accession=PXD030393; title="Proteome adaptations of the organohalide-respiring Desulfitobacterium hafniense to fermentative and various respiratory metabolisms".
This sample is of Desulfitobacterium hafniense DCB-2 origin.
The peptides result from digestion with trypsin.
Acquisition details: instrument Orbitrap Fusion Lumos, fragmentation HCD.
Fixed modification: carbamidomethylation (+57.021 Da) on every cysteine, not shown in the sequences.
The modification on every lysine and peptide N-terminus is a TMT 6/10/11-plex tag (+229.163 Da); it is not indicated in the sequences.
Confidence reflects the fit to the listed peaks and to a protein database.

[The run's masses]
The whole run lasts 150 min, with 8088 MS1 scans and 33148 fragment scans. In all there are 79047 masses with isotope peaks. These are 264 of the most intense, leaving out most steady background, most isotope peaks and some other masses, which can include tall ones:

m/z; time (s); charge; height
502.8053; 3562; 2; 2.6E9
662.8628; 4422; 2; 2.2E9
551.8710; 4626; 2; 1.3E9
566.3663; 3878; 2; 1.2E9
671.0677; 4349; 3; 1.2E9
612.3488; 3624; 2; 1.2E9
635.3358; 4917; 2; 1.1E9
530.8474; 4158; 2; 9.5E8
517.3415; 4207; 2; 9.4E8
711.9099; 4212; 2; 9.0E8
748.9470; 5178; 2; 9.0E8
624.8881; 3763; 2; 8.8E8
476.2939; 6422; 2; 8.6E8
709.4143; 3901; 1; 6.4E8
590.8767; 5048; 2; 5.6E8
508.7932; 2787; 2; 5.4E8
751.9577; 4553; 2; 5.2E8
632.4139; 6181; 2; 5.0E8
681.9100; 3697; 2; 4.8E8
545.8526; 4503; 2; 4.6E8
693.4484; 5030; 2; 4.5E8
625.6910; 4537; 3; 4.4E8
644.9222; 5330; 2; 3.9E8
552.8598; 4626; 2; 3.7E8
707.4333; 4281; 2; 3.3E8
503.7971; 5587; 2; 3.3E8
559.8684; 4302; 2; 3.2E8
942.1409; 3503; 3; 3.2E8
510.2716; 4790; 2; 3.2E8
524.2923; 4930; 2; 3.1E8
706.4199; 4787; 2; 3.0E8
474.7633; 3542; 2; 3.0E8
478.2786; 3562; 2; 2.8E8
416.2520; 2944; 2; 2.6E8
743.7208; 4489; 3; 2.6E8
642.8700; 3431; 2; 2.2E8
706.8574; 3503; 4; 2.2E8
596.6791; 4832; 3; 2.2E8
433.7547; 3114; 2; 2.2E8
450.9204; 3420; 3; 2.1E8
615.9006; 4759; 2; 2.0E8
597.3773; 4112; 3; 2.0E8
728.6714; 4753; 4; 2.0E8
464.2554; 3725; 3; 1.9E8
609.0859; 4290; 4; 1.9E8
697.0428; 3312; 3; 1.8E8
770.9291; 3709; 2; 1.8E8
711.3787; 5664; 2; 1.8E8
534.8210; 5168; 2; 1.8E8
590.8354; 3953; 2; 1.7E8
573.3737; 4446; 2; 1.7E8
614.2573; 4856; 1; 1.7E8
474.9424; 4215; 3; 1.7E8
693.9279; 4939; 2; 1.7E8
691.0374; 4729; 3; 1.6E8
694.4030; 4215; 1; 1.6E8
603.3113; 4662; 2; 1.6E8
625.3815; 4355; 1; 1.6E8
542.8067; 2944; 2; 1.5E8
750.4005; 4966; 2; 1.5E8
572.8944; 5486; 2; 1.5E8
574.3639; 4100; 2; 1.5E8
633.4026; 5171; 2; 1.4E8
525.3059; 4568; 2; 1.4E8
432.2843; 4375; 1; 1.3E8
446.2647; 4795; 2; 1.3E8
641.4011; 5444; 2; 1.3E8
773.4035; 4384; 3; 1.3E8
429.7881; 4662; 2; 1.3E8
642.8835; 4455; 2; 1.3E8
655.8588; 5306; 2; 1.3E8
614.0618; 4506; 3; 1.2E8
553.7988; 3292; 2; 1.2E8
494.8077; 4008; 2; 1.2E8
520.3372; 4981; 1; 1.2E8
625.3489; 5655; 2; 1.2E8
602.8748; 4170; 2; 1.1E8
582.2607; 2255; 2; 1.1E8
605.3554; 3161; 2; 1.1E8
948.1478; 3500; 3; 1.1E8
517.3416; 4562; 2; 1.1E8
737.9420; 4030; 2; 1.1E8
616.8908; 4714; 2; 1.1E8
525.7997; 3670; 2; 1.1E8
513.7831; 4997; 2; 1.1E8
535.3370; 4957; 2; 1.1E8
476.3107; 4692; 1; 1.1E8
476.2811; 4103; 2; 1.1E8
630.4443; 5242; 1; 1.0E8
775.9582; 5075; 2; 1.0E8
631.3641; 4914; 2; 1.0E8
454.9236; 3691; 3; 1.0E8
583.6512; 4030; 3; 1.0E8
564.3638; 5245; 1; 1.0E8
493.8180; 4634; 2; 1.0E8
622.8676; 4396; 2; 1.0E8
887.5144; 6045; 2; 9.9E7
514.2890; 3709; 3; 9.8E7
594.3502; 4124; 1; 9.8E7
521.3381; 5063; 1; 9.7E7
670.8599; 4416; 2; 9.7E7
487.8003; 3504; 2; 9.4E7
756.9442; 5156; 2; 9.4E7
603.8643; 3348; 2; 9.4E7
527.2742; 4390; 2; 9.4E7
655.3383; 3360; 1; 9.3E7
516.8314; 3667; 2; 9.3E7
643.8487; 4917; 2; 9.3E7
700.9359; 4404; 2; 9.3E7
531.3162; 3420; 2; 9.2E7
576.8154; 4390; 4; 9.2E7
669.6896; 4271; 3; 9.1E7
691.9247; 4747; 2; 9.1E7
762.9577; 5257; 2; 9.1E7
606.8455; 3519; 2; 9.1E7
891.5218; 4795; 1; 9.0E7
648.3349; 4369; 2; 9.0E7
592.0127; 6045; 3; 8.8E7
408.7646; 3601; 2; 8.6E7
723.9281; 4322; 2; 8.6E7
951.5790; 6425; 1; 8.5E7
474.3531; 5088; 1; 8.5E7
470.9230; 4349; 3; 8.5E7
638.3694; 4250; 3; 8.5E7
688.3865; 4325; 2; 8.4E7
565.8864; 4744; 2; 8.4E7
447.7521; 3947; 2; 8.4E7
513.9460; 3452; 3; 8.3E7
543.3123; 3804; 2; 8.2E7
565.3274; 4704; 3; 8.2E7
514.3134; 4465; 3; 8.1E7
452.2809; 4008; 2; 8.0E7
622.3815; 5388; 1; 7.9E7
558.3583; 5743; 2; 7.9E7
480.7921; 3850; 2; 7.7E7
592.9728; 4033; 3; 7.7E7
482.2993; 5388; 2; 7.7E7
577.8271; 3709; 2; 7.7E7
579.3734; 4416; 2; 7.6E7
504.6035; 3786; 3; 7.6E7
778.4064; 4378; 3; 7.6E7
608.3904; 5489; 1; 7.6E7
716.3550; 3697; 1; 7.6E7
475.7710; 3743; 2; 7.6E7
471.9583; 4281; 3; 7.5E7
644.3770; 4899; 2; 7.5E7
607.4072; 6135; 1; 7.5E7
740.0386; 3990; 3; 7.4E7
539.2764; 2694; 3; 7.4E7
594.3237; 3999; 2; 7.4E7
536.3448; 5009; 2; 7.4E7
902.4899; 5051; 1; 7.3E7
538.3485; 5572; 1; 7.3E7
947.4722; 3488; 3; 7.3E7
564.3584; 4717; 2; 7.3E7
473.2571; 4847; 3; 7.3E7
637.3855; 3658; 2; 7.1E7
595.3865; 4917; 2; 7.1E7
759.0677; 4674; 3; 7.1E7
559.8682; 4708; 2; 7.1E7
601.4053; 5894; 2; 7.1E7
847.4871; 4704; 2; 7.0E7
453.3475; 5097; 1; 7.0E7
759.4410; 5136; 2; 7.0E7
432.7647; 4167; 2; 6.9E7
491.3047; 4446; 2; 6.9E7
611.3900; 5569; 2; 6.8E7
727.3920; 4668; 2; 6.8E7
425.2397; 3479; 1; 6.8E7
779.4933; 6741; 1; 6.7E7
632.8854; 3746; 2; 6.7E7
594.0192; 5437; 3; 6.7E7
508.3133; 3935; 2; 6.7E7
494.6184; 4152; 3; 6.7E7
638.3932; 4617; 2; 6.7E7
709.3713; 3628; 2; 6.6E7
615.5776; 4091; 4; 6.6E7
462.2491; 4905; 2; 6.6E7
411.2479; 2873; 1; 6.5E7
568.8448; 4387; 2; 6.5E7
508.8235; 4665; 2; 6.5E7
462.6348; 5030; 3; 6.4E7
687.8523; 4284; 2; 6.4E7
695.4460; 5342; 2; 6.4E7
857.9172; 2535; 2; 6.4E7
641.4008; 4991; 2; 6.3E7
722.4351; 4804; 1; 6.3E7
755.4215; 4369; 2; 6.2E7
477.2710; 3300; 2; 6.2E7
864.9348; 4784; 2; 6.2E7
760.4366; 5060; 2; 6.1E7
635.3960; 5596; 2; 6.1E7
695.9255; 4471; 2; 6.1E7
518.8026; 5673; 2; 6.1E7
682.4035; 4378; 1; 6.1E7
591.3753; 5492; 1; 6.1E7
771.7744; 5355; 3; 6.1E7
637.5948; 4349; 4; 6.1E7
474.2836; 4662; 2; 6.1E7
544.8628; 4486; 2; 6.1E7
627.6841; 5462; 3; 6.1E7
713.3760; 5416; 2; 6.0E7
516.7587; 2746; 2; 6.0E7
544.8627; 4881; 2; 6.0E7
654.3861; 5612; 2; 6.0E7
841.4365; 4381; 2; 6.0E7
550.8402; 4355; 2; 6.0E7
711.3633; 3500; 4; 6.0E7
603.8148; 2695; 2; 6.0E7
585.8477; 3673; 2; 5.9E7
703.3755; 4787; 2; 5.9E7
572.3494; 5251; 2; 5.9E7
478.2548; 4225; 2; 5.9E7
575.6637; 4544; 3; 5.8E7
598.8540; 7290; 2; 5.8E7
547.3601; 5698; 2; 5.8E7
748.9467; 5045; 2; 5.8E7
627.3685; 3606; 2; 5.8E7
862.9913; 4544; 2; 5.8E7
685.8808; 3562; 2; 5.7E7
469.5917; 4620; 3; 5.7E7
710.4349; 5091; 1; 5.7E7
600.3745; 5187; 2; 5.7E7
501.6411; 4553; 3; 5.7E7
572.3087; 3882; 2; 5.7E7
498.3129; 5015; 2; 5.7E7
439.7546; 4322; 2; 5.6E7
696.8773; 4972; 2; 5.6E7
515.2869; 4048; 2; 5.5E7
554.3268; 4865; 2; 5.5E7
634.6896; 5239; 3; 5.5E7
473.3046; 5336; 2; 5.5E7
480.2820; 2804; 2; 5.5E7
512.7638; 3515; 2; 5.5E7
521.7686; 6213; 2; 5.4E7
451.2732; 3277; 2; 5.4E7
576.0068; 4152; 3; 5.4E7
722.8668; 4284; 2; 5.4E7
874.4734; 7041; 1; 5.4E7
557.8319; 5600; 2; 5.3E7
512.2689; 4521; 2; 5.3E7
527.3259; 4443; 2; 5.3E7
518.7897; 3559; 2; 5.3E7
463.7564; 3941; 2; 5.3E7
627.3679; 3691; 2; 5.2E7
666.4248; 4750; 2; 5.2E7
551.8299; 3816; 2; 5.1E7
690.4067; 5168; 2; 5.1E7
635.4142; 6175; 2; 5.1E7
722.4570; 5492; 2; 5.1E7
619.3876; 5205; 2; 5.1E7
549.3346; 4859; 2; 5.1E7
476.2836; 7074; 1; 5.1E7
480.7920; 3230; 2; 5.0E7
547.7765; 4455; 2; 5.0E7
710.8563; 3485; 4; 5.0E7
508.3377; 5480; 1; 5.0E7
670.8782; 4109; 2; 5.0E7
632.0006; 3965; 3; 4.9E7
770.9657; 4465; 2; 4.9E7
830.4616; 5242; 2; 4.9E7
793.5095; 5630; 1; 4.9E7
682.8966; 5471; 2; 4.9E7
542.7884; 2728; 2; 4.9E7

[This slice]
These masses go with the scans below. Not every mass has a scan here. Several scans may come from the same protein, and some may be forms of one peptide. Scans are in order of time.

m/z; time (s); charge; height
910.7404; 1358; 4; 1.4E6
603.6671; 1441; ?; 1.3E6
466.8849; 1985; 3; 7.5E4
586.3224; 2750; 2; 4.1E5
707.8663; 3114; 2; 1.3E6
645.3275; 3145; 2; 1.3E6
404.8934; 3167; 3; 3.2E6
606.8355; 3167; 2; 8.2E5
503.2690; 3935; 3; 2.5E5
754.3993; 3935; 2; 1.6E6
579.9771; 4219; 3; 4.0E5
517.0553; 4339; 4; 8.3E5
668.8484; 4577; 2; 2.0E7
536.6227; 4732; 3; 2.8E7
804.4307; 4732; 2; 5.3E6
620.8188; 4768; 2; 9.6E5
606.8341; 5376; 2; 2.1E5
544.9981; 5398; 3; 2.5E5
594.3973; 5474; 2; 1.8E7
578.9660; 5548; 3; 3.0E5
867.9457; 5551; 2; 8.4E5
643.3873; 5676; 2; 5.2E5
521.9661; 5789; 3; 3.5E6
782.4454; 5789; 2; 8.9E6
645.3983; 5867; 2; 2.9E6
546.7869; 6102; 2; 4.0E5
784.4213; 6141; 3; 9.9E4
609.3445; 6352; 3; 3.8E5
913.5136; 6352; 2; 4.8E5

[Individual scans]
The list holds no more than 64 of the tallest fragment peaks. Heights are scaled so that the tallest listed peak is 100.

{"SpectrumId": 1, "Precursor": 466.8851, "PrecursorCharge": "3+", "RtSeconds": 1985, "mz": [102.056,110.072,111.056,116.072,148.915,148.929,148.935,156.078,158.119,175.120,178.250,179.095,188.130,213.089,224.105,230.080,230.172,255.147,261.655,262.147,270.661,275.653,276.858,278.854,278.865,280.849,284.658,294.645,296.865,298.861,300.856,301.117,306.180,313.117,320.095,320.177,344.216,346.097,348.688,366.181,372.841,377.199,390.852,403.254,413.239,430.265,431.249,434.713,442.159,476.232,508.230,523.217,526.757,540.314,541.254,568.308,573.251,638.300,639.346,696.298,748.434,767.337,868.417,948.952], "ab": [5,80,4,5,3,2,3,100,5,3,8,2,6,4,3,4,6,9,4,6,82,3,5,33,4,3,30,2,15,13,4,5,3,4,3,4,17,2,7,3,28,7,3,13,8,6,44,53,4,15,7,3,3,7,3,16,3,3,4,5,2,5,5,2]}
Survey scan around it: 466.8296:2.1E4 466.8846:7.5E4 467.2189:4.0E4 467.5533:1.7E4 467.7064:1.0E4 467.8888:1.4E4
Proposed peptide: NSHAGGDM[Oxidation]EVH (99%)
Protein: XkdN-like protein (Dhaf_4806, B8FZ49)
Annotated peaks:
- y1, 156.078
- y2, 255.147
- b1, 344.216
- b2, 431.249
- b3, 568.308
- b3 2+, 284.658
- b4, 639.346
- b4 2+, 320.177
- b5 2+, 348.688
- b6 2+, 377.199
- b7, 868.417
- b7 2+, 434.713
- b8 2+, 508.230
- y3-H2O, 366.181
- y7-CH4SO, 696.298
- y8-CH4SO, 767.337
- b2-H2O, 413.239
- b3-H2O 2+, 275.653
- a2, 403.254
- a3, 540.314
- internal-GGD, 230.080
- internal-AGGD, 301.117
- internal-GDM[Oxidation], 320.095
- imm(E), 102.056
- imm(H), 110.072
- tag ion, 230.172

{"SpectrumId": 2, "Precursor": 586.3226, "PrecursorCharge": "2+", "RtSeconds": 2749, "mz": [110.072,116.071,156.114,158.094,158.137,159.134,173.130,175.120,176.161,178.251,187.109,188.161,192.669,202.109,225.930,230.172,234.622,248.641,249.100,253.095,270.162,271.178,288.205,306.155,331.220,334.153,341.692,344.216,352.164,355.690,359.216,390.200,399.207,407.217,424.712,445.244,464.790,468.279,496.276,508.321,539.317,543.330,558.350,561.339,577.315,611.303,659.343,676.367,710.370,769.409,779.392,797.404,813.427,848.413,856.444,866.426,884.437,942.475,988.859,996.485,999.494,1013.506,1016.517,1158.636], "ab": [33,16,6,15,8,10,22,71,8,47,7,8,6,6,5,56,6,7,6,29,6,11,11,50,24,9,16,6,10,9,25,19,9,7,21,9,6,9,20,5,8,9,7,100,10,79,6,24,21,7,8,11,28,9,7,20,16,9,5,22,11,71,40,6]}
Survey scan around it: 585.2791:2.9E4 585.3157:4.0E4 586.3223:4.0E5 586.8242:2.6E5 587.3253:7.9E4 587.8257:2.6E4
Proposed peptide: EHDVSSIR (99%)
Protein: AMP-dependent synthetase and ligase (Dhaf_3638, B8FQW8)
Annotated peaks:
- y1, 175.120
- y2, 288.205
- y5, 561.339
- y6, 676.367
- y7, 813.427
- y7 2+, 407.217
- b1, 359.216
- b2, 496.276
- b3, 611.303
- b4, 710.370
- b4 2+, 355.690
- b5, 797.404
- b5 2+, 399.207
- b6, 884.437
- y1-NH3, 158.094
- y2-NH3, 271.178
- y4-NH3, 445.244
- y5-H2O, 543.330
- y6-NH3, 659.343
- b5-H2O, 779.392
- b5-H2O 2+, 390.200
- b6-H2O, 866.426
- a1, 331.220
- a2, 468.279
- a5, 769.409
- a6, 856.444
- parent-H2O 2+, 577.315
- internal-VS, 187.109
- internal-HD, 253.095
- internal-HDV, 352.164
- imm(H), 110.072
- tag ion, 230.172

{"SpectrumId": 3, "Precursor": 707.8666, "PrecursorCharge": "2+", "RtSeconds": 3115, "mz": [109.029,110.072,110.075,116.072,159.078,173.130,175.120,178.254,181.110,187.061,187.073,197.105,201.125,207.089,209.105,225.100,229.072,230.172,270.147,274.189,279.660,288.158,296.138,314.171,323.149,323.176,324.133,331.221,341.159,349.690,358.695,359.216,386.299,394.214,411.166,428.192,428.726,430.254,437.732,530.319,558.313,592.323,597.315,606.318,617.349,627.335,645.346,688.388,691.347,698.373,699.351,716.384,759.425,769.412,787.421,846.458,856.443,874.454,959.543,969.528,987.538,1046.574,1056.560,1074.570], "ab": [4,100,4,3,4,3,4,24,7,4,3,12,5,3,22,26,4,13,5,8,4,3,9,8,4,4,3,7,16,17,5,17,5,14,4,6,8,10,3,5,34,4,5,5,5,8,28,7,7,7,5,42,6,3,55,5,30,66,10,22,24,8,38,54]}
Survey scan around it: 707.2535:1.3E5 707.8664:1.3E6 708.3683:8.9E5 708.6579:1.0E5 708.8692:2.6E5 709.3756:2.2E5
Proposed peptide: EAQSAASLSHAN (99%)
Protein: non-specific serine/threonine protein kinase (Dhaf_3844, B8FS72)
Annotated peaks:
- y3, 341.159
- y4, 428.192
- y7, 699.351
- b1, 359.216
- b2, 430.254
- b3, 558.313
- b4, 645.346
- b5, 716.384
- b6, 787.421
- b7, 874.454
- b8, 987.538
- b9, 1074.570
- b10 2+, 606.318
- y2-NH3, 187.073
- y3-H2O, 323.149
- y3-NH3, 324.133
- y4-NH3, 411.166
- b4-H2O, 627.335
- b5-H2O, 698.373
- b6-H2O, 769.412
- b7-H2O, 856.443
- b8-H2O, 969.528
- b9-H2O, 1056.560
- b10-H2O 2+, 597.315
- a1, 331.221
- a3, 530.319
- a4, 617.349
- a5, 688.388
- a6, 759.425
- a7, 846.458
- a8, 959.543
- a9, 1046.574
- internal-SA, 159.078
- internal-SL-CO, 173.130
- internal-HA-CO, 181.110
- internal-SH-CO, 197.105
- internal-SL, 201.125
- internal-SH-H2O, 207.089
- internal-HA, 209.105
- internal-SH, 225.100
- internal-SLS-H2O, 270.147
- internal-SLS, 288.158
- internal-SHA, 296.138
- imm(H), 110.072
- tag ion, 230.172

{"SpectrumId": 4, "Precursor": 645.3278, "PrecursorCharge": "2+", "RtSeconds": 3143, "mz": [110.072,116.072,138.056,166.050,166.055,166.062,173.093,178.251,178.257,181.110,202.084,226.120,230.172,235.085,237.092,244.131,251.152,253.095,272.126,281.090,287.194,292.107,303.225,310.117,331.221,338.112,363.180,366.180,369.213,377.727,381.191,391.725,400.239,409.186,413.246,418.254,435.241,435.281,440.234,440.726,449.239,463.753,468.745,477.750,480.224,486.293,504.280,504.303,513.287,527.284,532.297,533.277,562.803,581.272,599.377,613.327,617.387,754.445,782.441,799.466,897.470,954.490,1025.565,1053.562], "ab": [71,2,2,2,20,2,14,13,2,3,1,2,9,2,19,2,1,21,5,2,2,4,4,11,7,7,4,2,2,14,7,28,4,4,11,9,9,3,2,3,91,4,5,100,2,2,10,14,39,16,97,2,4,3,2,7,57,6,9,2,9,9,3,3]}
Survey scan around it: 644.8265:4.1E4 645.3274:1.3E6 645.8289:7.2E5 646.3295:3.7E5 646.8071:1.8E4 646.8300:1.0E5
Proposed peptide: TSNIHDGVAM[Oxidation] (99%)
Protein: Peptidase M24 (Dhaf_4587, B8FWU0)
Annotated peaks:
- y1, 166.055
- y2, 237.092
- y9 2+, 480.224
- b1, 331.221
- b2, 418.254
- b3, 532.297
- b5, 782.441
- b5 2+, 391.725
- b6, 897.470
- b6 2+, 449.239
- b7, 954.490
- b7 2+, 477.750
- b8, 1053.562
- b8 2+, 527.284
- b9 2+, 562.803
- y2-CH4SO, 173.093
- y6-CH4SO, 581.272
- b2-H2O, 400.239
- b6-H2O 2+, 440.234
- b6-NH3 2+, 440.726
- b7-H2O 2+, 468.745
- a1, 303.225
- a3, 504.303
- a5, 754.445
- a8, 1025.565
- parent-CH4SO 2+, 613.327
- internal-SN, 202.084
- internal-IH, 251.152
- internal-HD, 253.095
- internal-DGV, 272.126
- internal-HDG, 310.117
- internal-IHD, 366.180
- internal-HDGV, 409.186
- imm(H), 110.072
- tag ion, 230.172

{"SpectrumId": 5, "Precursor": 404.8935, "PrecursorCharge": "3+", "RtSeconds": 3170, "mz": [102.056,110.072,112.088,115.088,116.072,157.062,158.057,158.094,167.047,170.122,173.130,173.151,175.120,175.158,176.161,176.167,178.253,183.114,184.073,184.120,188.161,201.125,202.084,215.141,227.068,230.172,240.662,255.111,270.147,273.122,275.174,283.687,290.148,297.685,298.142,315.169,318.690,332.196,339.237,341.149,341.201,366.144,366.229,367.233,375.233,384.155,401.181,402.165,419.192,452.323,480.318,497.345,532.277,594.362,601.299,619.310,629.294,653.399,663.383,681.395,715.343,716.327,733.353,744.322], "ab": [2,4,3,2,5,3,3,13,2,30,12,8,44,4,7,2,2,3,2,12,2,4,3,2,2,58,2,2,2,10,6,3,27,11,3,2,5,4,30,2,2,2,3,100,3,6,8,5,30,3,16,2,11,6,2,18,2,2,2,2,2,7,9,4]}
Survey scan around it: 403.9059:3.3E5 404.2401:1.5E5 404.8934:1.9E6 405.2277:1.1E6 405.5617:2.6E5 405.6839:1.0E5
Proposed peptide: HLNSLEDR (99%)
Protein: YicC family protein (Dhaf_3896, B8FSC4)
Annotated peaks:
- y1, 175.120
- y2, 290.148
- y3, 419.192
- y4, 532.277
- y5, 619.310
- y6, 733.353
- b1, 367.233
- b1 2+, 184.120
- b2, 480.318
- b2 2+, 240.662
- b3, 594.362
- b3 2+, 297.685
- b4, 681.395
- b4 2+, 341.201
- y1-NH3, 158.094
- y2-NH3, 273.122
- y3-H2O, 401.181
- y3-NH3, 402.165
- y5-H2O, 601.299
- y6-H2O, 715.343
- y6-NH3, 716.327
- b4-H2O, 663.383
- b4-H2O 2+, 332.196
- a1, 339.237
- a2, 452.323
- a4, 653.399
- internal-SL-CO, 173.130
- internal-SL-H2O, 183.114
- internal-NS-H2O, 184.073
- internal-SL, 201.125
- internal-NS, 202.084
- internal-LNS, 315.169
- imm(E), 102.056
- imm(H), 110.072
- imm(R-NH3), 112.088
- tag ion, 230.172

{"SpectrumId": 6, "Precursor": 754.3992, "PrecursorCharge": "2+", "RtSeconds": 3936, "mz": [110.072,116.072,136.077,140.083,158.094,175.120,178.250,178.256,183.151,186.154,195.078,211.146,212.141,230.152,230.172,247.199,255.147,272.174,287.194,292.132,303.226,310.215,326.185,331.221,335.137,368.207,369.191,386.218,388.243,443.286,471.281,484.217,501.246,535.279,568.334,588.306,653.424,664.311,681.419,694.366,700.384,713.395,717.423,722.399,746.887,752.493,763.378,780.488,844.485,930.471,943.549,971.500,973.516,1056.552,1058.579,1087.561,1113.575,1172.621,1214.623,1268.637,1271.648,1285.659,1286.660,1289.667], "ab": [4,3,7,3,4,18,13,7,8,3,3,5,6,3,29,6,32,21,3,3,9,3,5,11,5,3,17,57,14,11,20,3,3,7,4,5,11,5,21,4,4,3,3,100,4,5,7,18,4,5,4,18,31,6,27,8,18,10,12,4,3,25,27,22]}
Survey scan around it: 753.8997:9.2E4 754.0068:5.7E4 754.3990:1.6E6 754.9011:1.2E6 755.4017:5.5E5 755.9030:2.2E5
Proposed peptide: TGM[Oxidation]PIVYDNPR (99%)
Protein: Type III pantothenate kinase (coaX, B8FZE5)
Annotated peaks:
- y1, 175.120
- y2, 272.174
- y3, 386.218
- y4, 501.246
- y5, 664.311
- y6, 763.378
- y8, 973.516
- b1, 331.221
- b2, 388.243
- b3, 535.279
- b6, 844.485
- y1-NH3, 158.094
- y2-NH3, 255.147
- y3-H2O, 368.207
- y3-NH3, 369.191
- y4-NH3, 484.217
- y9-CH4SO, 1056.552
- y10-CH4SO, 1113.575
- b3-CH4SO, 471.281
- b4-CH4SO, 568.334
- b5-CH4SO, 681.419
- b6-CH4SO, 780.488
- b7-CH4SO, 943.549
- b8-CH4SO, 1058.579
- b9-CH4SO, 1172.621
- a1, 303.226
- parent-CH4SO 2+, 722.399
- internal-PIV, 310.215
- internal-PIVYD, 588.306
- imm(Y), 136.077
- tag ion, 230.172

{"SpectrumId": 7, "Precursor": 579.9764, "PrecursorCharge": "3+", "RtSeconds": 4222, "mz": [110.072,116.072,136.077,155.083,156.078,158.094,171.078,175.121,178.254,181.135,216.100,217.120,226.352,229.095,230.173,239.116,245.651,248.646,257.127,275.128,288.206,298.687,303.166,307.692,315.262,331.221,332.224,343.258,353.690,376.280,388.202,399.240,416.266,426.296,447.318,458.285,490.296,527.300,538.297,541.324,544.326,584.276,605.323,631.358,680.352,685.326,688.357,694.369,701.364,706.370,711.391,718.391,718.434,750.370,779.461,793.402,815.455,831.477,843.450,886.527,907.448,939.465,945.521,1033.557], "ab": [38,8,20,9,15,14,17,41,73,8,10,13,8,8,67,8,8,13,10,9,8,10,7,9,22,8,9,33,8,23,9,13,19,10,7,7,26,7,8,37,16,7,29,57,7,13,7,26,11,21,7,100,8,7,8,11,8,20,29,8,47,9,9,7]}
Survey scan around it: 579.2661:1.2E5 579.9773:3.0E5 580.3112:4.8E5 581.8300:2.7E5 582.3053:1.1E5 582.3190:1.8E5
Proposed peptide: IM[Oxidation]DTSNLSSQQLR (99%)
Protein: Nucleotide-binding protein Dhaf_4722 (Dhaf_4722, B8FYW5)
Annotated peaks:
- y1, 175.121
- y2, 288.206
- y3, 416.266
- y4, 544.326
- y5, 631.358
- y6, 718.391
- y7, 831.477
- y8, 945.521
- b1, 343.258
- b2, 490.296
- b3, 605.323
- b4, 706.370
- b5, 793.402
- b6, 907.448
- y1-NH3, 158.094
- y3-NH3, 399.240
- y4-NH3, 527.300
- y6-NH3, 701.364
- b2-CH4SO, 426.296
- b3-CH4SO, 541.324
- b4-H2O, 688.357
- b6-CH4SO, 843.450
- a1, 315.262
- internal-SQ, 216.100
- internal-QQ, 257.127
- tag ion, 230.173

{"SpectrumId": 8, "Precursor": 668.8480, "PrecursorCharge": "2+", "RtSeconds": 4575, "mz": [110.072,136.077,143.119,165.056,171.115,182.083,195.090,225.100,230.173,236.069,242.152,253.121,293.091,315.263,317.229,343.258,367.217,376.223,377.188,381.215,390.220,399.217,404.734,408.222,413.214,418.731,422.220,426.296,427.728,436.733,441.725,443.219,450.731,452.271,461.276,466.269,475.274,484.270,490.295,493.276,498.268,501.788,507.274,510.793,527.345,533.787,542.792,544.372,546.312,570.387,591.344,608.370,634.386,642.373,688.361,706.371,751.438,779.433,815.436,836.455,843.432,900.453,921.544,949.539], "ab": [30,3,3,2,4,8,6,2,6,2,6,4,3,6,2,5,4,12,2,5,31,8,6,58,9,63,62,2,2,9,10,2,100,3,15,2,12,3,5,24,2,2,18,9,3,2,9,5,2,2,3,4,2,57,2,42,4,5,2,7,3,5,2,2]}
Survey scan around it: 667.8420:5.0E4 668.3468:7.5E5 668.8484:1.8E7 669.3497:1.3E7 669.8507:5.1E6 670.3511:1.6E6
Proposed peptide: LM[Oxidation]TDHGLAAY (99%)
Protein: Peptidase M24 (Dhaf_4587, B8FWU0)
Annotated peaks:
- y1, 182.083
- y2, 253.121
- b1, 343.258
- b2, 490.295
- b3, 591.344
- b4, 706.371
- b5, 843.432
- b5 2+, 422.220
- b6, 900.453
- b6 2+, 450.731
- b7 2+, 507.274
- b8 2+, 542.792
- b2-CH4SO, 426.296
- b3-CH4SO, 527.345
- b4-CH4SO, 642.373
- b4-H2O, 688.361
- b5-CH4SO, 779.433
- b5-H2O 2+, 413.214
- b6-CH4SO, 836.455
- b6-H2O 2+, 441.725
- b7-CH4SO, 949.539
- b7-H2O 2+, 498.268
- b8-H2O 2+, 533.787
- a1, 315.263
- a5, 815.436
- internal-GL-CO, 143.119
- internal-GL, 171.115
- internal-HG, 195.090
- internal-GLA, 242.152
- imm(H), 110.072
- imm(Y), 136.077
- tag ion, 230.173

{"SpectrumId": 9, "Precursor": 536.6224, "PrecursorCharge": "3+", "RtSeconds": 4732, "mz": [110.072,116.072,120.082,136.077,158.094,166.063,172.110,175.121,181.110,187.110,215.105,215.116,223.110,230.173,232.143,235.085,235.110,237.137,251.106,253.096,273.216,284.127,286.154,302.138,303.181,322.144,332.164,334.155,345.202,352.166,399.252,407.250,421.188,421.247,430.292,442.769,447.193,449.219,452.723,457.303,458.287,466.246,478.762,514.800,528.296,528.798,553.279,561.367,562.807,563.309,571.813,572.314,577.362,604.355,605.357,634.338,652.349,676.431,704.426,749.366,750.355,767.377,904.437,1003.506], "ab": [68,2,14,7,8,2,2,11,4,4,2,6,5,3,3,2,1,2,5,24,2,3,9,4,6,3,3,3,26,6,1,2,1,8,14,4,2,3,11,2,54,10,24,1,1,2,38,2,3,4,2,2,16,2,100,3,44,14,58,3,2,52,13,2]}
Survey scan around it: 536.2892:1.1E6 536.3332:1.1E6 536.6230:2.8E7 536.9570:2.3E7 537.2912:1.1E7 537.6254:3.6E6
Proposed peptide: DIFVHDVSYAGR (99%)
Protein: Peptidase M24 (Dhaf_4587, B8FWU0)
Annotated peaks:
- y1, 175.121
- y2, 232.143
- y3, 303.181
- y4, 466.246
- y5, 553.279
- y6, 652.349
- y7, 767.377
- y8, 904.437
- y8 2+, 452.723
- y9, 1003.506
- b1, 345.202
- b2, 458.287
- b3, 605.357
- b4, 704.426
- b5 2+, 421.247
- b6 2+, 478.762
- b7 2+, 528.296
- b8 2+, 571.813
- y1-NH3, 158.094
- y2-NH3, 215.116
- y3-NH3, 286.154
- y4-NH3, 449.219
- y6-H2O, 634.338
- y7-H2O, 749.366
- y7-NH3, 750.355
- b8-H2O 2+, 562.807
- a2, 430.292
- a3, 577.362
- a4, 676.431
- internal-VS, 187.110
- internal-DV, 215.105
- internal-SY-CO, 223.110
- internal-YA, 235.110
- internal-VH, 237.137
- internal-SY, 251.106
- internal-HD, 253.096
- internal-DVS-H2O, 284.127
- internal-DVS, 302.138
- internal-SYA, 322.144
- internal-VHD, 352.166
- imm(H), 110.072
- imm(F), 120.082
- imm(Y), 136.077
- tag ion, 230.173
- b7 2+ isotope, 528.798
- b8-H2O 2+ isotope, 563.309
- b8 2+ isotope, 572.314

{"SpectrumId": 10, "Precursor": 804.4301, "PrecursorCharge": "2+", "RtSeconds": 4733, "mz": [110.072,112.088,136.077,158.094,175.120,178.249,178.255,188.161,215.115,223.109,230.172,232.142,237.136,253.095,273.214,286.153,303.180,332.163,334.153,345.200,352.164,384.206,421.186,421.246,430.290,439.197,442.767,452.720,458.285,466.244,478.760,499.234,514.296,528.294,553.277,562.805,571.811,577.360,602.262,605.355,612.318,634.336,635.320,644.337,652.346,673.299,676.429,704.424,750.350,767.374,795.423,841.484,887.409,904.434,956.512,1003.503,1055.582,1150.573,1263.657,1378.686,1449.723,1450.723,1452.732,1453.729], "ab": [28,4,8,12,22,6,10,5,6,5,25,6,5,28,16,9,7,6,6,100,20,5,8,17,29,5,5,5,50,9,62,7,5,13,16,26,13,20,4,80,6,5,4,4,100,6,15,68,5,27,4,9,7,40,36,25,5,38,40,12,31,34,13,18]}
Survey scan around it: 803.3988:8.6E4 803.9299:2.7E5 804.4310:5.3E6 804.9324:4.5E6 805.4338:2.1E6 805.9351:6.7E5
The same neutral mass as scan 9, in a different charge state and at about the same time. Recurring here: that scan's y3, y4, y5, y6, y7, y8, y8 2+ and y9.
Proposed peptide: DIFVHDVSYAGR (99%)
Protein: Peptidase M24 (Dhaf_4587, B8FWU0)
Annotated peaks:
- y1, 175.120
- y2, 232.142
- y3, 303.180
- y4, 466.244
- y5, 553.277
- y6, 652.346
- y7, 767.374
- y8, 904.434
- y8 2+, 452.720
- y9, 1003.503
- y10, 1150.573
- y11, 1263.657
- b1, 345.200
- b2, 458.285
- b3, 605.355
- b4, 704.424
- b5, 841.484
- b6, 956.512
- b6 2+, 478.760
- b7, 1055.582
- b7 2+, 528.294
- b8 2+, 571.811
- y1-NH3, 158.094
- y2-NH3, 215.115
- y3-NH3, 286.153
- y6-H2O, 634.336
- y6-NH3, 635.320
- y7-NH3, 750.350
- y8-NH3, 887.409
- b8-H2O 2+, 562.805
- b9-H2O 2+, 644.337
- a2, 430.290
- a3, 577.360
- a4, 676.429
- parent-H2O 2+, 795.423
- internal-VH, 237.136
- internal-HD, 253.095
- internal-VHD, 352.164
- internal-FVH, 384.206
- internal-HDVS, 439.197
- internal-FVHD, 499.234
- imm(H), 110.072
- imm(R-NH3), 112.088
- imm(Y), 136.077
- tag ion, 230.172

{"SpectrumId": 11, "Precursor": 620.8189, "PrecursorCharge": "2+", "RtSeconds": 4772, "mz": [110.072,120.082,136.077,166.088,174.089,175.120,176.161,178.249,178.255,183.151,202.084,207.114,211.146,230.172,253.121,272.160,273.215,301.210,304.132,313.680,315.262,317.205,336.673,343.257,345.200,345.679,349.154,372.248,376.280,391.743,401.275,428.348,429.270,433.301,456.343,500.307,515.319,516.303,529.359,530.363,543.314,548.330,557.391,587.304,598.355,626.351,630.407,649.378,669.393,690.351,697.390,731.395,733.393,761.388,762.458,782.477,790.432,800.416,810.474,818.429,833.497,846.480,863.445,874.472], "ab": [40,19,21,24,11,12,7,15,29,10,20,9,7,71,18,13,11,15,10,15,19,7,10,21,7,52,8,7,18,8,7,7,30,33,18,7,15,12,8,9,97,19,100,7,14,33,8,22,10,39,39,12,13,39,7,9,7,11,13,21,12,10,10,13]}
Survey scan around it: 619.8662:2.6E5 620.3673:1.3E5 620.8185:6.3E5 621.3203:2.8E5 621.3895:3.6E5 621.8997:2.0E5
Proposed peptide: AQNM[Oxidation]ALNSF (99%)
Protein: Cobyric acid synthase (cobQ, B8G242)
Annotated peaks:
- y1, 166.088
- y2, 253.121
- b1, 301.210
- b2, 429.270
- b3, 543.314
- b4, 690.351
- b5, 761.388
- b6, 874.472
- y3-H2O, 349.154
- b4-CH4SO, 626.351
- b5-CH4SO, 697.390
- b6-CH4SO, 810.474
- a1, 273.215
- a2, 401.275
- a3, 515.319
- a5, 733.393
- a6, 846.480
- imm(F), 120.082
- tag ion, 230.172

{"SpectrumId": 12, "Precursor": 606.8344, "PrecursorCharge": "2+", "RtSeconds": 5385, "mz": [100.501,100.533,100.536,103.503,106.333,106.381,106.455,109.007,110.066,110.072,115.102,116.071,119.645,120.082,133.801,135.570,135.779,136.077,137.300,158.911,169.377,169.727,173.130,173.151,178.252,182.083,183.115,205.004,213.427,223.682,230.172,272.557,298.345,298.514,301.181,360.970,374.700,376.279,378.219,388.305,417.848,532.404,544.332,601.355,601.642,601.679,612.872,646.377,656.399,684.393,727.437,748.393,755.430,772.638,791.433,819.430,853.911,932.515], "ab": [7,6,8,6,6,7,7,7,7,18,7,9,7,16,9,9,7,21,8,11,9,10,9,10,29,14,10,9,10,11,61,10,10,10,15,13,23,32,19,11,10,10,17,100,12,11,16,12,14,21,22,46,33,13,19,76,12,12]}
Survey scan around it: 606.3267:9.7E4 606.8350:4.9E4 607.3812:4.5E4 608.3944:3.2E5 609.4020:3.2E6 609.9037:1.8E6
Proposed peptide: IGSGGM[Oxidation]AIVY (99%)
Protein: non-specific serine/threonine protein kinase (Dhaf_3844, B8FS72)
Annotated peaks:
- y1, 182.083
- b4, 544.332
- b5, 601.355
- b6, 748.393
- b7, 819.430
- b8, 932.515
- b6-CH4SO, 684.393
- b7-CH4SO, 755.430
- a7, 791.433
- imm(Y), 136.077
- tag ion, 230.172

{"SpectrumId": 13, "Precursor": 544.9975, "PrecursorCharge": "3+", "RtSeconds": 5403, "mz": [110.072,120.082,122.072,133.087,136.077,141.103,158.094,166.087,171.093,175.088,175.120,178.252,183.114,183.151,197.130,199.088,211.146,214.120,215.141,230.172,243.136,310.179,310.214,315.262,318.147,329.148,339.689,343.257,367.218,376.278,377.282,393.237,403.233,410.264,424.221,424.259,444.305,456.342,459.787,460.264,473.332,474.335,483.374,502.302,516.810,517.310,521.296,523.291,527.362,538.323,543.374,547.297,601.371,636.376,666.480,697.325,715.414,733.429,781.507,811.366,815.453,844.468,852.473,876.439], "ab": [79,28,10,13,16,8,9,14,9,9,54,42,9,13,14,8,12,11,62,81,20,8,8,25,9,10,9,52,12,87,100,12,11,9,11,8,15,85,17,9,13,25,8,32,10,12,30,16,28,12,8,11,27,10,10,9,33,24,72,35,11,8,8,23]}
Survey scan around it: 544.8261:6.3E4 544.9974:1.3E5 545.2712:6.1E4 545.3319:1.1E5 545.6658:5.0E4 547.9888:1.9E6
Proposed peptide: LLPIDHNVVIDR (99%)
Protein: Sporulation protein YtfJ (Dhaf_3422, B8FPK8)
Annotated peaks:
- y1, 175.120
- y3, 403.233
- y4, 502.302
- y5, 601.371
- y6, 715.414
- y7, 852.473
- b1, 343.257
- b2, 456.342
- b4, 666.480
- b5, 781.507
- b6 2+, 459.787
- b7 2+, 516.810
- y1-NH3, 158.094
- a1, 315.262
- imm(H), 110.072
- tag ion, 230.172
- b7 2+ isotope, 517.310

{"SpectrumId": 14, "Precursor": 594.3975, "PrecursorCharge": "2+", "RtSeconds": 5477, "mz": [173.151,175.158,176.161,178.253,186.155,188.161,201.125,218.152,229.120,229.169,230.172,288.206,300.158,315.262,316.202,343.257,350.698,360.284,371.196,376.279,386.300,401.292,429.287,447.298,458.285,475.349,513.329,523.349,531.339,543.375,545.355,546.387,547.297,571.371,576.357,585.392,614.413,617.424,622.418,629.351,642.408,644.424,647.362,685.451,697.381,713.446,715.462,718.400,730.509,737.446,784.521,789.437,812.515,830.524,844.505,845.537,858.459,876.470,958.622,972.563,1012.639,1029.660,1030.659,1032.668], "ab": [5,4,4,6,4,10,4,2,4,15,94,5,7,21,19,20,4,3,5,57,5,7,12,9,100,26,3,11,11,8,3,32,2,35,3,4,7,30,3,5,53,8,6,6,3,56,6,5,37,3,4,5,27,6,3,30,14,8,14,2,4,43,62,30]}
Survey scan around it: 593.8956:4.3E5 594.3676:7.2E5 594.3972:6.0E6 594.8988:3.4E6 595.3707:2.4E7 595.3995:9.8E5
Proposed peptide: LDLAAVK (99%)
Protein: Catalase-peroxidase (katG, Q24YU1)
Annotated peaks:
- y1, 376.279
- y2, 475.349
- y3, 546.387
- y4, 617.424
- y5, 730.509
- y6, 845.537
- b1, 343.257
- b2, 458.285
- b3, 571.371
- b4, 642.408
- b5, 713.446
- b6, 812.515
- a1, 315.262
- a3, 543.375
- a4, 614.413
- a5, 685.451
- a6, 784.521
- parent-H2O 2+, 585.392
- internal-DL-CO, 201.125
- internal-DL, 229.120
- internal-DLA, 300.158
- internal-DLAA, 371.196
- tag ion, 230.172

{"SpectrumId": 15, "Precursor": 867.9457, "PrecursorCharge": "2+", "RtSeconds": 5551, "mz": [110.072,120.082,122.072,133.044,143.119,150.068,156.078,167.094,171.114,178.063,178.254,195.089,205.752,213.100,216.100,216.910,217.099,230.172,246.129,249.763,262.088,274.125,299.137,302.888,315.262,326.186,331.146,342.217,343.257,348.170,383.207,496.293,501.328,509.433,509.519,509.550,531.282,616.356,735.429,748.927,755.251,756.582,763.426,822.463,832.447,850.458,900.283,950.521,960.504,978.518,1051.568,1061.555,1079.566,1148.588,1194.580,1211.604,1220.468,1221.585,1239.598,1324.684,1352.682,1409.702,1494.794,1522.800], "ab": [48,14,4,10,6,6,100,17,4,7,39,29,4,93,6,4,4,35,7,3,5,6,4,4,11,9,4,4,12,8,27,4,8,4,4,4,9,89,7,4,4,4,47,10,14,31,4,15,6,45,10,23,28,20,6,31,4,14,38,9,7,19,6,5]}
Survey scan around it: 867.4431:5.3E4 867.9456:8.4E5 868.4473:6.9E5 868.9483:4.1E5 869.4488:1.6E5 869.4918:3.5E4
Proposed peptide: LGTDFSQTCIGIGH (99%)
Protein: Glutamine--fructose-6-phosphate aminotransferase [isomerizing] (glmS, B8FX13)
Annotated peaks:
- y1, 156.078
- y2, 213.100
- y3, 326.186
- y4, 383.207
- y5, 496.293
- b1, 343.257
- b3, 501.328
- b4, 616.356
- b5, 763.426
- b6, 850.458
- b7, 978.518
- b8, 1079.566
- b9, 1239.598
- b10, 1352.682
- b11, 1409.702
- b12, 1522.800
- y2-H2O, 195.089
- b6-H2O, 832.447
- b7-H2O, 960.504
- b8-H2O, 1061.555
- b9-H2O, 1221.585
- a1, 315.262
- a5, 735.429
- a6, 822.463
- a7, 950.521
- a8, 1051.568
- a9, 1211.604
- a10, 1324.684
- a12, 1494.794
- internal-IG-CO, 143.119
- internal-IG, 171.114
- internal-SQ, 216.100
- internal-CI-CO, 246.129
- internal-TC, 262.088
- internal-CI, 274.125
- internal-CIG, 331.146
- imm(H), 110.072
- imm(F), 120.082
- imm(C(cam)), 133.044
- tag ion, 230.172

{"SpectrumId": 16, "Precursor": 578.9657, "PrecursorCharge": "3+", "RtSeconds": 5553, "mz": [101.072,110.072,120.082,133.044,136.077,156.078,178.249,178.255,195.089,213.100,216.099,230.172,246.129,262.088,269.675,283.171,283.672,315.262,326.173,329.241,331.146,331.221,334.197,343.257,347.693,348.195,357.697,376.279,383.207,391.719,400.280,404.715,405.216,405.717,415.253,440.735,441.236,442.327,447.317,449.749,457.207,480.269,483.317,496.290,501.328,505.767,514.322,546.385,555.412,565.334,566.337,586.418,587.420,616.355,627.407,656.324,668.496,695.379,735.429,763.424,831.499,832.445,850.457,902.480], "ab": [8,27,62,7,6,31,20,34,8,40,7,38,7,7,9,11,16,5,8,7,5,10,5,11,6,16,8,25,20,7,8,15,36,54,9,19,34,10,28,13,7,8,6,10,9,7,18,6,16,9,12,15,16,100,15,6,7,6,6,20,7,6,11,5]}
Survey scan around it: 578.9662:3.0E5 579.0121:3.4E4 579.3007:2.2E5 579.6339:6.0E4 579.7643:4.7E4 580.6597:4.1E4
Same neutral mass as scan 15, at another charge and at about the same time. The peaks in common include scan 15's b3, b4, b5, b6, y1, y2, y4 and y5.
Proposed peptide: LGTDFSQTCIGIGH (99%)
Protein: Glutamine--fructose-6-phosphate aminotransferase [isomerizing] (glmS, B8FX13)
Annotated peaks:
- y1, 156.078
- y2, 213.100
- y4, 383.207
- y5, 496.290
- y6, 656.324
- b1, 343.257
- b2, 400.280
- b3, 501.328
- b4, 616.355
- b5, 763.424
- b6, 850.457
- y2-H2O, 195.089
- b3-H2O, 483.317
- b6-H2O, 832.445
- a1, 315.262
- a5, 735.429
- internal-CIG, 331.146
- imm(Q), 101.072
- imm(H), 110.072
- imm(F), 120.082
- imm(C(cam)), 133.044
- tag ion, 230.172

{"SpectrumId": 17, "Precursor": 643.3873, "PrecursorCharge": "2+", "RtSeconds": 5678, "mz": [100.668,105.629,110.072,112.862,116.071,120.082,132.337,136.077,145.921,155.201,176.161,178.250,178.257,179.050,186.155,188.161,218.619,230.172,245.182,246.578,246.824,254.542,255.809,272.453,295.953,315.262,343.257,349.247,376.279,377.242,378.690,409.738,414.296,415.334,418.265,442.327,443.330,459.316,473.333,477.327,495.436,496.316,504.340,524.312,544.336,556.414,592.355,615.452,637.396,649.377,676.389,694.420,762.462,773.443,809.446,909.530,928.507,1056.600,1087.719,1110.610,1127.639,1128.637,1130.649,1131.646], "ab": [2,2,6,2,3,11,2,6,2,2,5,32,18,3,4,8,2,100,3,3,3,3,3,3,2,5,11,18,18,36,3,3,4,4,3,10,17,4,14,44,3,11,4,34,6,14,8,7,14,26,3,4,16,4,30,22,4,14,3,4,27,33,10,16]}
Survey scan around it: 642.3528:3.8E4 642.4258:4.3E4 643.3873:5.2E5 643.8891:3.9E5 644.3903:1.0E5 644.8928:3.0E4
Proposed peptide: FFIGDTK (99%)
Protein: Formate dehydrogenase, gamma subunit (Dhaf_4269, B8FUK4)
Annotated peaks:
- y1, 376.279
- y2, 477.327
- y3, 592.355
- y4, 649.377
- y5, 762.462
- y6, 909.530
- b1, 377.242
- b2, 524.312
- b3, 637.396
- b4, 694.420
- b5, 809.446
- y2-H2O, 459.316
- a1, 349.247
- a2, 496.316
- imm(F), 120.082
- tag ion, 230.172

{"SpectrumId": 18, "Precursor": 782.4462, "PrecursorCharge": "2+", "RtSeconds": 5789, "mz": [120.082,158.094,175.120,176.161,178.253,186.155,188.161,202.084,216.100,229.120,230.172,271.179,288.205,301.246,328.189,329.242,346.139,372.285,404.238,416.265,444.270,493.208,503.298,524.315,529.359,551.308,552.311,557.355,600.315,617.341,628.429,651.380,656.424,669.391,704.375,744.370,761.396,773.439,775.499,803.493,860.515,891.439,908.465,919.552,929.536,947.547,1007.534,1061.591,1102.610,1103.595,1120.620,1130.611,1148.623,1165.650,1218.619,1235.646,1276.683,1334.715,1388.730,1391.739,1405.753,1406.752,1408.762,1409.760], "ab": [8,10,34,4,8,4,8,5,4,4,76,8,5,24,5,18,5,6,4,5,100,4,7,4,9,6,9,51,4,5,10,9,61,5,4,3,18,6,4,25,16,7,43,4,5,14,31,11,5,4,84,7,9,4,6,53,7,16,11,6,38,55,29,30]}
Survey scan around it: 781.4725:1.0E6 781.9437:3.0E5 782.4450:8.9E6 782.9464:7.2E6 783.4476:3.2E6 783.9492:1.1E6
Proposed peptide: VDLVFGSNSQLR (99%)
Protein: Catalase-peroxidase (katG, Q24YU1)
Annotated peaks:
- y1, 175.120
- y2, 288.205
- y3, 416.265
- y4, 503.298
- y5, 617.341
- y6, 704.375
- y7, 761.396
- y8, 908.465
- y9, 1007.534
- y10, 1120.620
- y11, 1235.646
- b1, 329.242
- b2, 444.270
- b3, 557.355
- b4, 656.424
- b5, 803.493
- b6, 860.515
- b7, 947.547
- b8, 1061.591
- b9, 1148.623
- b10, 1276.683
- y1-NH3, 158.094
- y2-NH3, 271.179
- y5-NH3, 600.315
- y7-NH3, 744.370
- y8-NH3, 891.439
- y10-H2O, 1102.610
- y10-NH3, 1103.595
- y11-NH3, 1218.619
- b7-H2O, 929.536
- b9-H2O, 1130.611
- a1, 301.246
- a3, 529.359
- a4, 628.429
- a5, 775.499
- a7, 919.552
- parent-H2O 2+, 773.439
- internal-SN, 202.084
- internal-SQ, 216.100
- internal-DL, 229.120
- internal-DLV, 328.189
- internal-GSNS, 346.139
- imm(F), 120.082
- tag ion, 230.172

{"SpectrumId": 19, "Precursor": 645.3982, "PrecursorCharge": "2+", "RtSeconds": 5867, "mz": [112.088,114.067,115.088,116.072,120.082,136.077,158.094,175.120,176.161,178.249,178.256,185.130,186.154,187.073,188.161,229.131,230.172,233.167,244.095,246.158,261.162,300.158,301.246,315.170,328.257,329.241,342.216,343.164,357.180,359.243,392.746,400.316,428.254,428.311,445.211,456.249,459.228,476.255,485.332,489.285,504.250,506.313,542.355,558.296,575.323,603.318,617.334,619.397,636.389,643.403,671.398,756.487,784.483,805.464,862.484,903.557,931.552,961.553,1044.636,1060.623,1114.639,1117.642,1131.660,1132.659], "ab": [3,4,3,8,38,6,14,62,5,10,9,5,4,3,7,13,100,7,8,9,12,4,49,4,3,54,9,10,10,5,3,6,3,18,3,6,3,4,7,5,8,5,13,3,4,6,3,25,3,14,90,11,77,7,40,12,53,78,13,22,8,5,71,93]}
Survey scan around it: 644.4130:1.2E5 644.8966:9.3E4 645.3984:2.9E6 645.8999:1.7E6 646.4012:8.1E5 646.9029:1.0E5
Proposed peptide: VVGGELFLAR (99%)
Protein: Cobyric acid synthase (cobQ, B8G242)
Annotated peaks:
- y1, 175.120
- y2, 246.158
- y3, 359.243
- y4, 506.313
- y5, 619.397
- y7, 805.464
- y8, 862.484
- y9, 961.553
- b1, 329.241
- b2, 428.311
- b3, 485.332
- b4, 542.355
- b5, 671.398
- b6, 784.483
- b7, 931.552
- b8, 1044.636
- y1-NH3, 158.094
- y2-NH3, 229.131
- y3-NH3, 342.216
- y4-NH3, 489.285
- a1, 301.246
- a2, 400.316
- a5, 643.403
- a6, 756.487
- a7, 903.557
- parent-H2O 2+, 636.389
- internal-LA, 185.130
- internal-GE, 187.073
- internal-LF-CO, 233.167
- internal-GGE, 244.095
- internal-LF, 261.162
- internal-GEL, 300.158
- internal-VGGE, 343.164
- internal-GGEL, 357.180
- imm(R-NH3), 112.088
- imm(F), 120.082
- tag ion, 230.172

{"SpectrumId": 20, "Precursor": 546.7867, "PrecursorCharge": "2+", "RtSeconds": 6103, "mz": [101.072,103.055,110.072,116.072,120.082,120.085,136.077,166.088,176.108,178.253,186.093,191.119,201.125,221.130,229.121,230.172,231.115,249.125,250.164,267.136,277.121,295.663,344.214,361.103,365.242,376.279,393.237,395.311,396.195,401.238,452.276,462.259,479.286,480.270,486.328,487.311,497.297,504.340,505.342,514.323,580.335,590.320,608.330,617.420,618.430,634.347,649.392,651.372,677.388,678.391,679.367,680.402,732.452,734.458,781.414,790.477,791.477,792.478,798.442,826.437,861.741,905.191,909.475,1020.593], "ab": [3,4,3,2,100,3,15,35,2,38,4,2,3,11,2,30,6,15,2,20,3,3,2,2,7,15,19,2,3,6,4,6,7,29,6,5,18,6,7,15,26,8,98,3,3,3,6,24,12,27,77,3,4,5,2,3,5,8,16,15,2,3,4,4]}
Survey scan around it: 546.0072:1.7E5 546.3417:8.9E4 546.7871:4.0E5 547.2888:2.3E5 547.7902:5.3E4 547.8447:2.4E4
Proposed peptide: YSQAFTF (99%)
Protein: tRNA-2-methylthio-N(6)-dimethylallyladenosine synthase (miaB, Q24X58)
Annotated peaks:
- y1, 166.088
- y2, 267.136
- b1, 393.237
- b2, 480.270
- b3, 608.330
- b4, 679.367
- b5, 826.437
- y2-H2O, 249.125
- y3-H2O, 396.195
- b2-H2O, 462.259
- b3-H2O, 590.320
- b6-H2O, 909.475
- a1, 365.242
- a2, 452.276
- a3, 580.335
- a4, 651.372
- a5, 798.442
- imm(Q), 101.072
- imm(F), 120.082
- imm(Y), 136.077
- tag ion, 230.172

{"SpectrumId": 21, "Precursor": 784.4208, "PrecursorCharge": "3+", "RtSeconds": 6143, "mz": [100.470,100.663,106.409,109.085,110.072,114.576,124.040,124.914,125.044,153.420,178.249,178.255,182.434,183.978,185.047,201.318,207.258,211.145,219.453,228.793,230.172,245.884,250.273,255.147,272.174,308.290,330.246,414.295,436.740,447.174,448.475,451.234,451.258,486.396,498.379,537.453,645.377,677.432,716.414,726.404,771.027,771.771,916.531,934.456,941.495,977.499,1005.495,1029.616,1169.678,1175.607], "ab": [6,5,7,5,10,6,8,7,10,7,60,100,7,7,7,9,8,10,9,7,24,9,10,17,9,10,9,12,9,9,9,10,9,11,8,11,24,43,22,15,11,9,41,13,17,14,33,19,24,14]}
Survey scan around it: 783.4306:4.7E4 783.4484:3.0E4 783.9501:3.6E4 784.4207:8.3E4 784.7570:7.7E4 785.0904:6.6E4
Proposed peptide: ALM[Oxidation]NDSGAIGM[Oxidation]ITVAPLYPR (90%)
Protein: AMP-dependent synthetase and ligase (Dhaf_3638, B8FQW8)
Annotated peaks:
- y2, 272.174
- y5, 645.377
- y6, 716.414
- y8, 916.531
- y9, 1029.616
- b2, 414.295
- b7, 934.456
- b8, 1005.495
- b10, 1175.607
- y2-NH3, 255.147
- y11-CH4SO, 1169.678
- b5-CH4SO, 726.404
- b8-CH4SO, 941.495
- a8, 977.499
- tag ion, 230.172

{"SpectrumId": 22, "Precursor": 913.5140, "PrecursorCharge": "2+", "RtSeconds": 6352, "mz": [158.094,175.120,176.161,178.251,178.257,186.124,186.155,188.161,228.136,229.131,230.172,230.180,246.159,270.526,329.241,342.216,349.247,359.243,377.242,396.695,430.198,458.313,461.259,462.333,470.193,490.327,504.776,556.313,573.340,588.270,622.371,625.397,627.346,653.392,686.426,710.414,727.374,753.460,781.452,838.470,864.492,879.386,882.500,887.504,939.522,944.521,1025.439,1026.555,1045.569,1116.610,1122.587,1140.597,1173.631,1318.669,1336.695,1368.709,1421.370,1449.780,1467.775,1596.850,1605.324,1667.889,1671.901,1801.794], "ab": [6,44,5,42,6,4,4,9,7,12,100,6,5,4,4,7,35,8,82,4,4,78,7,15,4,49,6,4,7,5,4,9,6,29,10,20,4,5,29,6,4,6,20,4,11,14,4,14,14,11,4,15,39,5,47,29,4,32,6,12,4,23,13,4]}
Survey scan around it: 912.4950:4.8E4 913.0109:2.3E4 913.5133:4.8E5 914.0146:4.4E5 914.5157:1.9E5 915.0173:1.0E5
Proposed peptide: FLYGATGSNLDVLAR (99%)
Protein: Peptidase M24 (Dhaf_4587, B8FWU0)
Annotated peaks:
- y1, 175.120
- y2, 246.159
- y3, 359.243
- y4, 458.313
- y5, 573.340
- y6, 686.426
- y8, 887.504
- y9, 944.521
- y10, 1045.569
- y11, 1116.610
- y12, 1173.631
- y13, 1336.695
- y14, 1449.780
- b1, 377.242
- b2, 490.327
- b3, 653.392
- b4, 710.414
- b5, 781.452
- b6, 882.500
- b7, 939.522
- b8, 1026.555
- b9, 1140.597
- b11, 1368.709
- b12, 1467.775
- y1-NH3, 158.094
- y2-NH3, 229.131
- y3-NH3, 342.216
- y5-NH3, 556.313
- b6-H2O, 864.492
- b9-H2O, 1122.587
- a1, 349.247
- a2, 462.333
- a3, 625.397
- a5, 753.460
- internal-NL, 228.136
- internal-SNLD, 430.198
- tag ion, 230.172

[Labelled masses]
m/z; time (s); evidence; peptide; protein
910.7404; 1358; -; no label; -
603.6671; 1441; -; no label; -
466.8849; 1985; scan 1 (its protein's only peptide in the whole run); NSHAGGDM[Oxidation]EVH; XkdN-like protein (B8FZ49) (rests on one peptide)
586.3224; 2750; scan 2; EHDVSSIR; AMP-dependent synthetase and ligase (B8FQW8)
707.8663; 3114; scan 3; EAQSAASLSHAN; non-specific serine/threonine protein kinase (B8FS72)
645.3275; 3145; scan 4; TSNIHDGVAM[Oxidation]; Peptidase M24 (B8FWU0)
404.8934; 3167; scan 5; HLNSLEDR; YicC family protein (B8FSC4)
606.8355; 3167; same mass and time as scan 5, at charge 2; HLNSLEDR; YicC family protein (B8FSC4)
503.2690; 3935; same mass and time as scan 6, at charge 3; TGM[Oxidation]PIVYDNPR; coaX
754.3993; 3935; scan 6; TGM[Oxidation]PIVYDNPR; coaX
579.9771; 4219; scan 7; IM[Oxidation]DTSNLSSQQLR; Dhaf_4722
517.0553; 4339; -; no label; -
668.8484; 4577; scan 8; LM[Oxidation]TDHGLAAY; Peptidase M24 (B8FWU0)
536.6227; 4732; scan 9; DIFVHDVSYAGR; Peptidase M24 (B8FWU0)
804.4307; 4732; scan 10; DIFVHDVSYAGR; Peptidase M24 (B8FWU0)
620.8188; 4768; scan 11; AQNM[Oxidation]ALNSF; cobQ
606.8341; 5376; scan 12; IGSGGM[Oxidation]AIVY; non-specific serine/threonine protein kinase (B8FS72)
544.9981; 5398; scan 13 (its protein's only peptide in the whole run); LLPIDHNVVIDR; Sporulation protein YtfJ (B8FPK8) (rests on one peptide)
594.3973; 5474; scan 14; LDLAAVK; katG
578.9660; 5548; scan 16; LGTDFSQTCIGIGH; glmS
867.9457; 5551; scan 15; LGTDFSQTCIGIGH; glmS
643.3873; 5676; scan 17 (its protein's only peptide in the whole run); FFIGDTK; Formate dehydrogenase, gamma subunit (B8FUK4) (rests on one peptide)
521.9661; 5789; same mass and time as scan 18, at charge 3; VDLVFGSNSQLR; katG
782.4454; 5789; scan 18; VDLVFGSNSQLR; katG
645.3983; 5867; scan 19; VVGGELFLAR; cobQ
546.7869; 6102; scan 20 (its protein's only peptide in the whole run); YSQAFTF; miaB (rests on one peptide)
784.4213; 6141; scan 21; ALM[Oxidation]NDSGAIGM[Oxidation]ITVAPLYPR; AMP-dependent synthetase and ligase (B8FQW8)
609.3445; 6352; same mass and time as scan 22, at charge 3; FLYGATGSNLDVLAR; Peptidase M24 (B8FWU0)
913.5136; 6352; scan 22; FLYGATGSNLDVLAR; Peptidase M24 (B8FWU0)

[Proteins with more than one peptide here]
- Scans 2 and 21: 2 peptides of AMP-dependent synthetase and ligase (Dhaf_3638, B8FQW8). These scans cover residues 114-133 and 298-305 of its 543 residues.
- Scans 3 and 12: 2 peptides of non-specific serine/threonine protein kinase (Dhaf_3844, B8FS72). These scans cover residues 15-24 and 57-68 of its 579 residues.
- Scans 4, 8, 9, 10 and 22: 4 peptides of Peptidase M24 (Dhaf_4587, B8FWU0). These scans cover residues 13-22, 156-167, 312-321 and 439-453 of its 590 residues.
- Scans 11 and 19: 2 peptides of Cobyric acid synthase (cobQ, B8G242). These scans cover residues 44-52 and 392-401 of its 514 residues.
- Scans 14 and 18: 2 peptides of Catalase-peroxidase (katG, Q24YU1). These scans cover residues 59-65 and 684-695 of its 730 residues.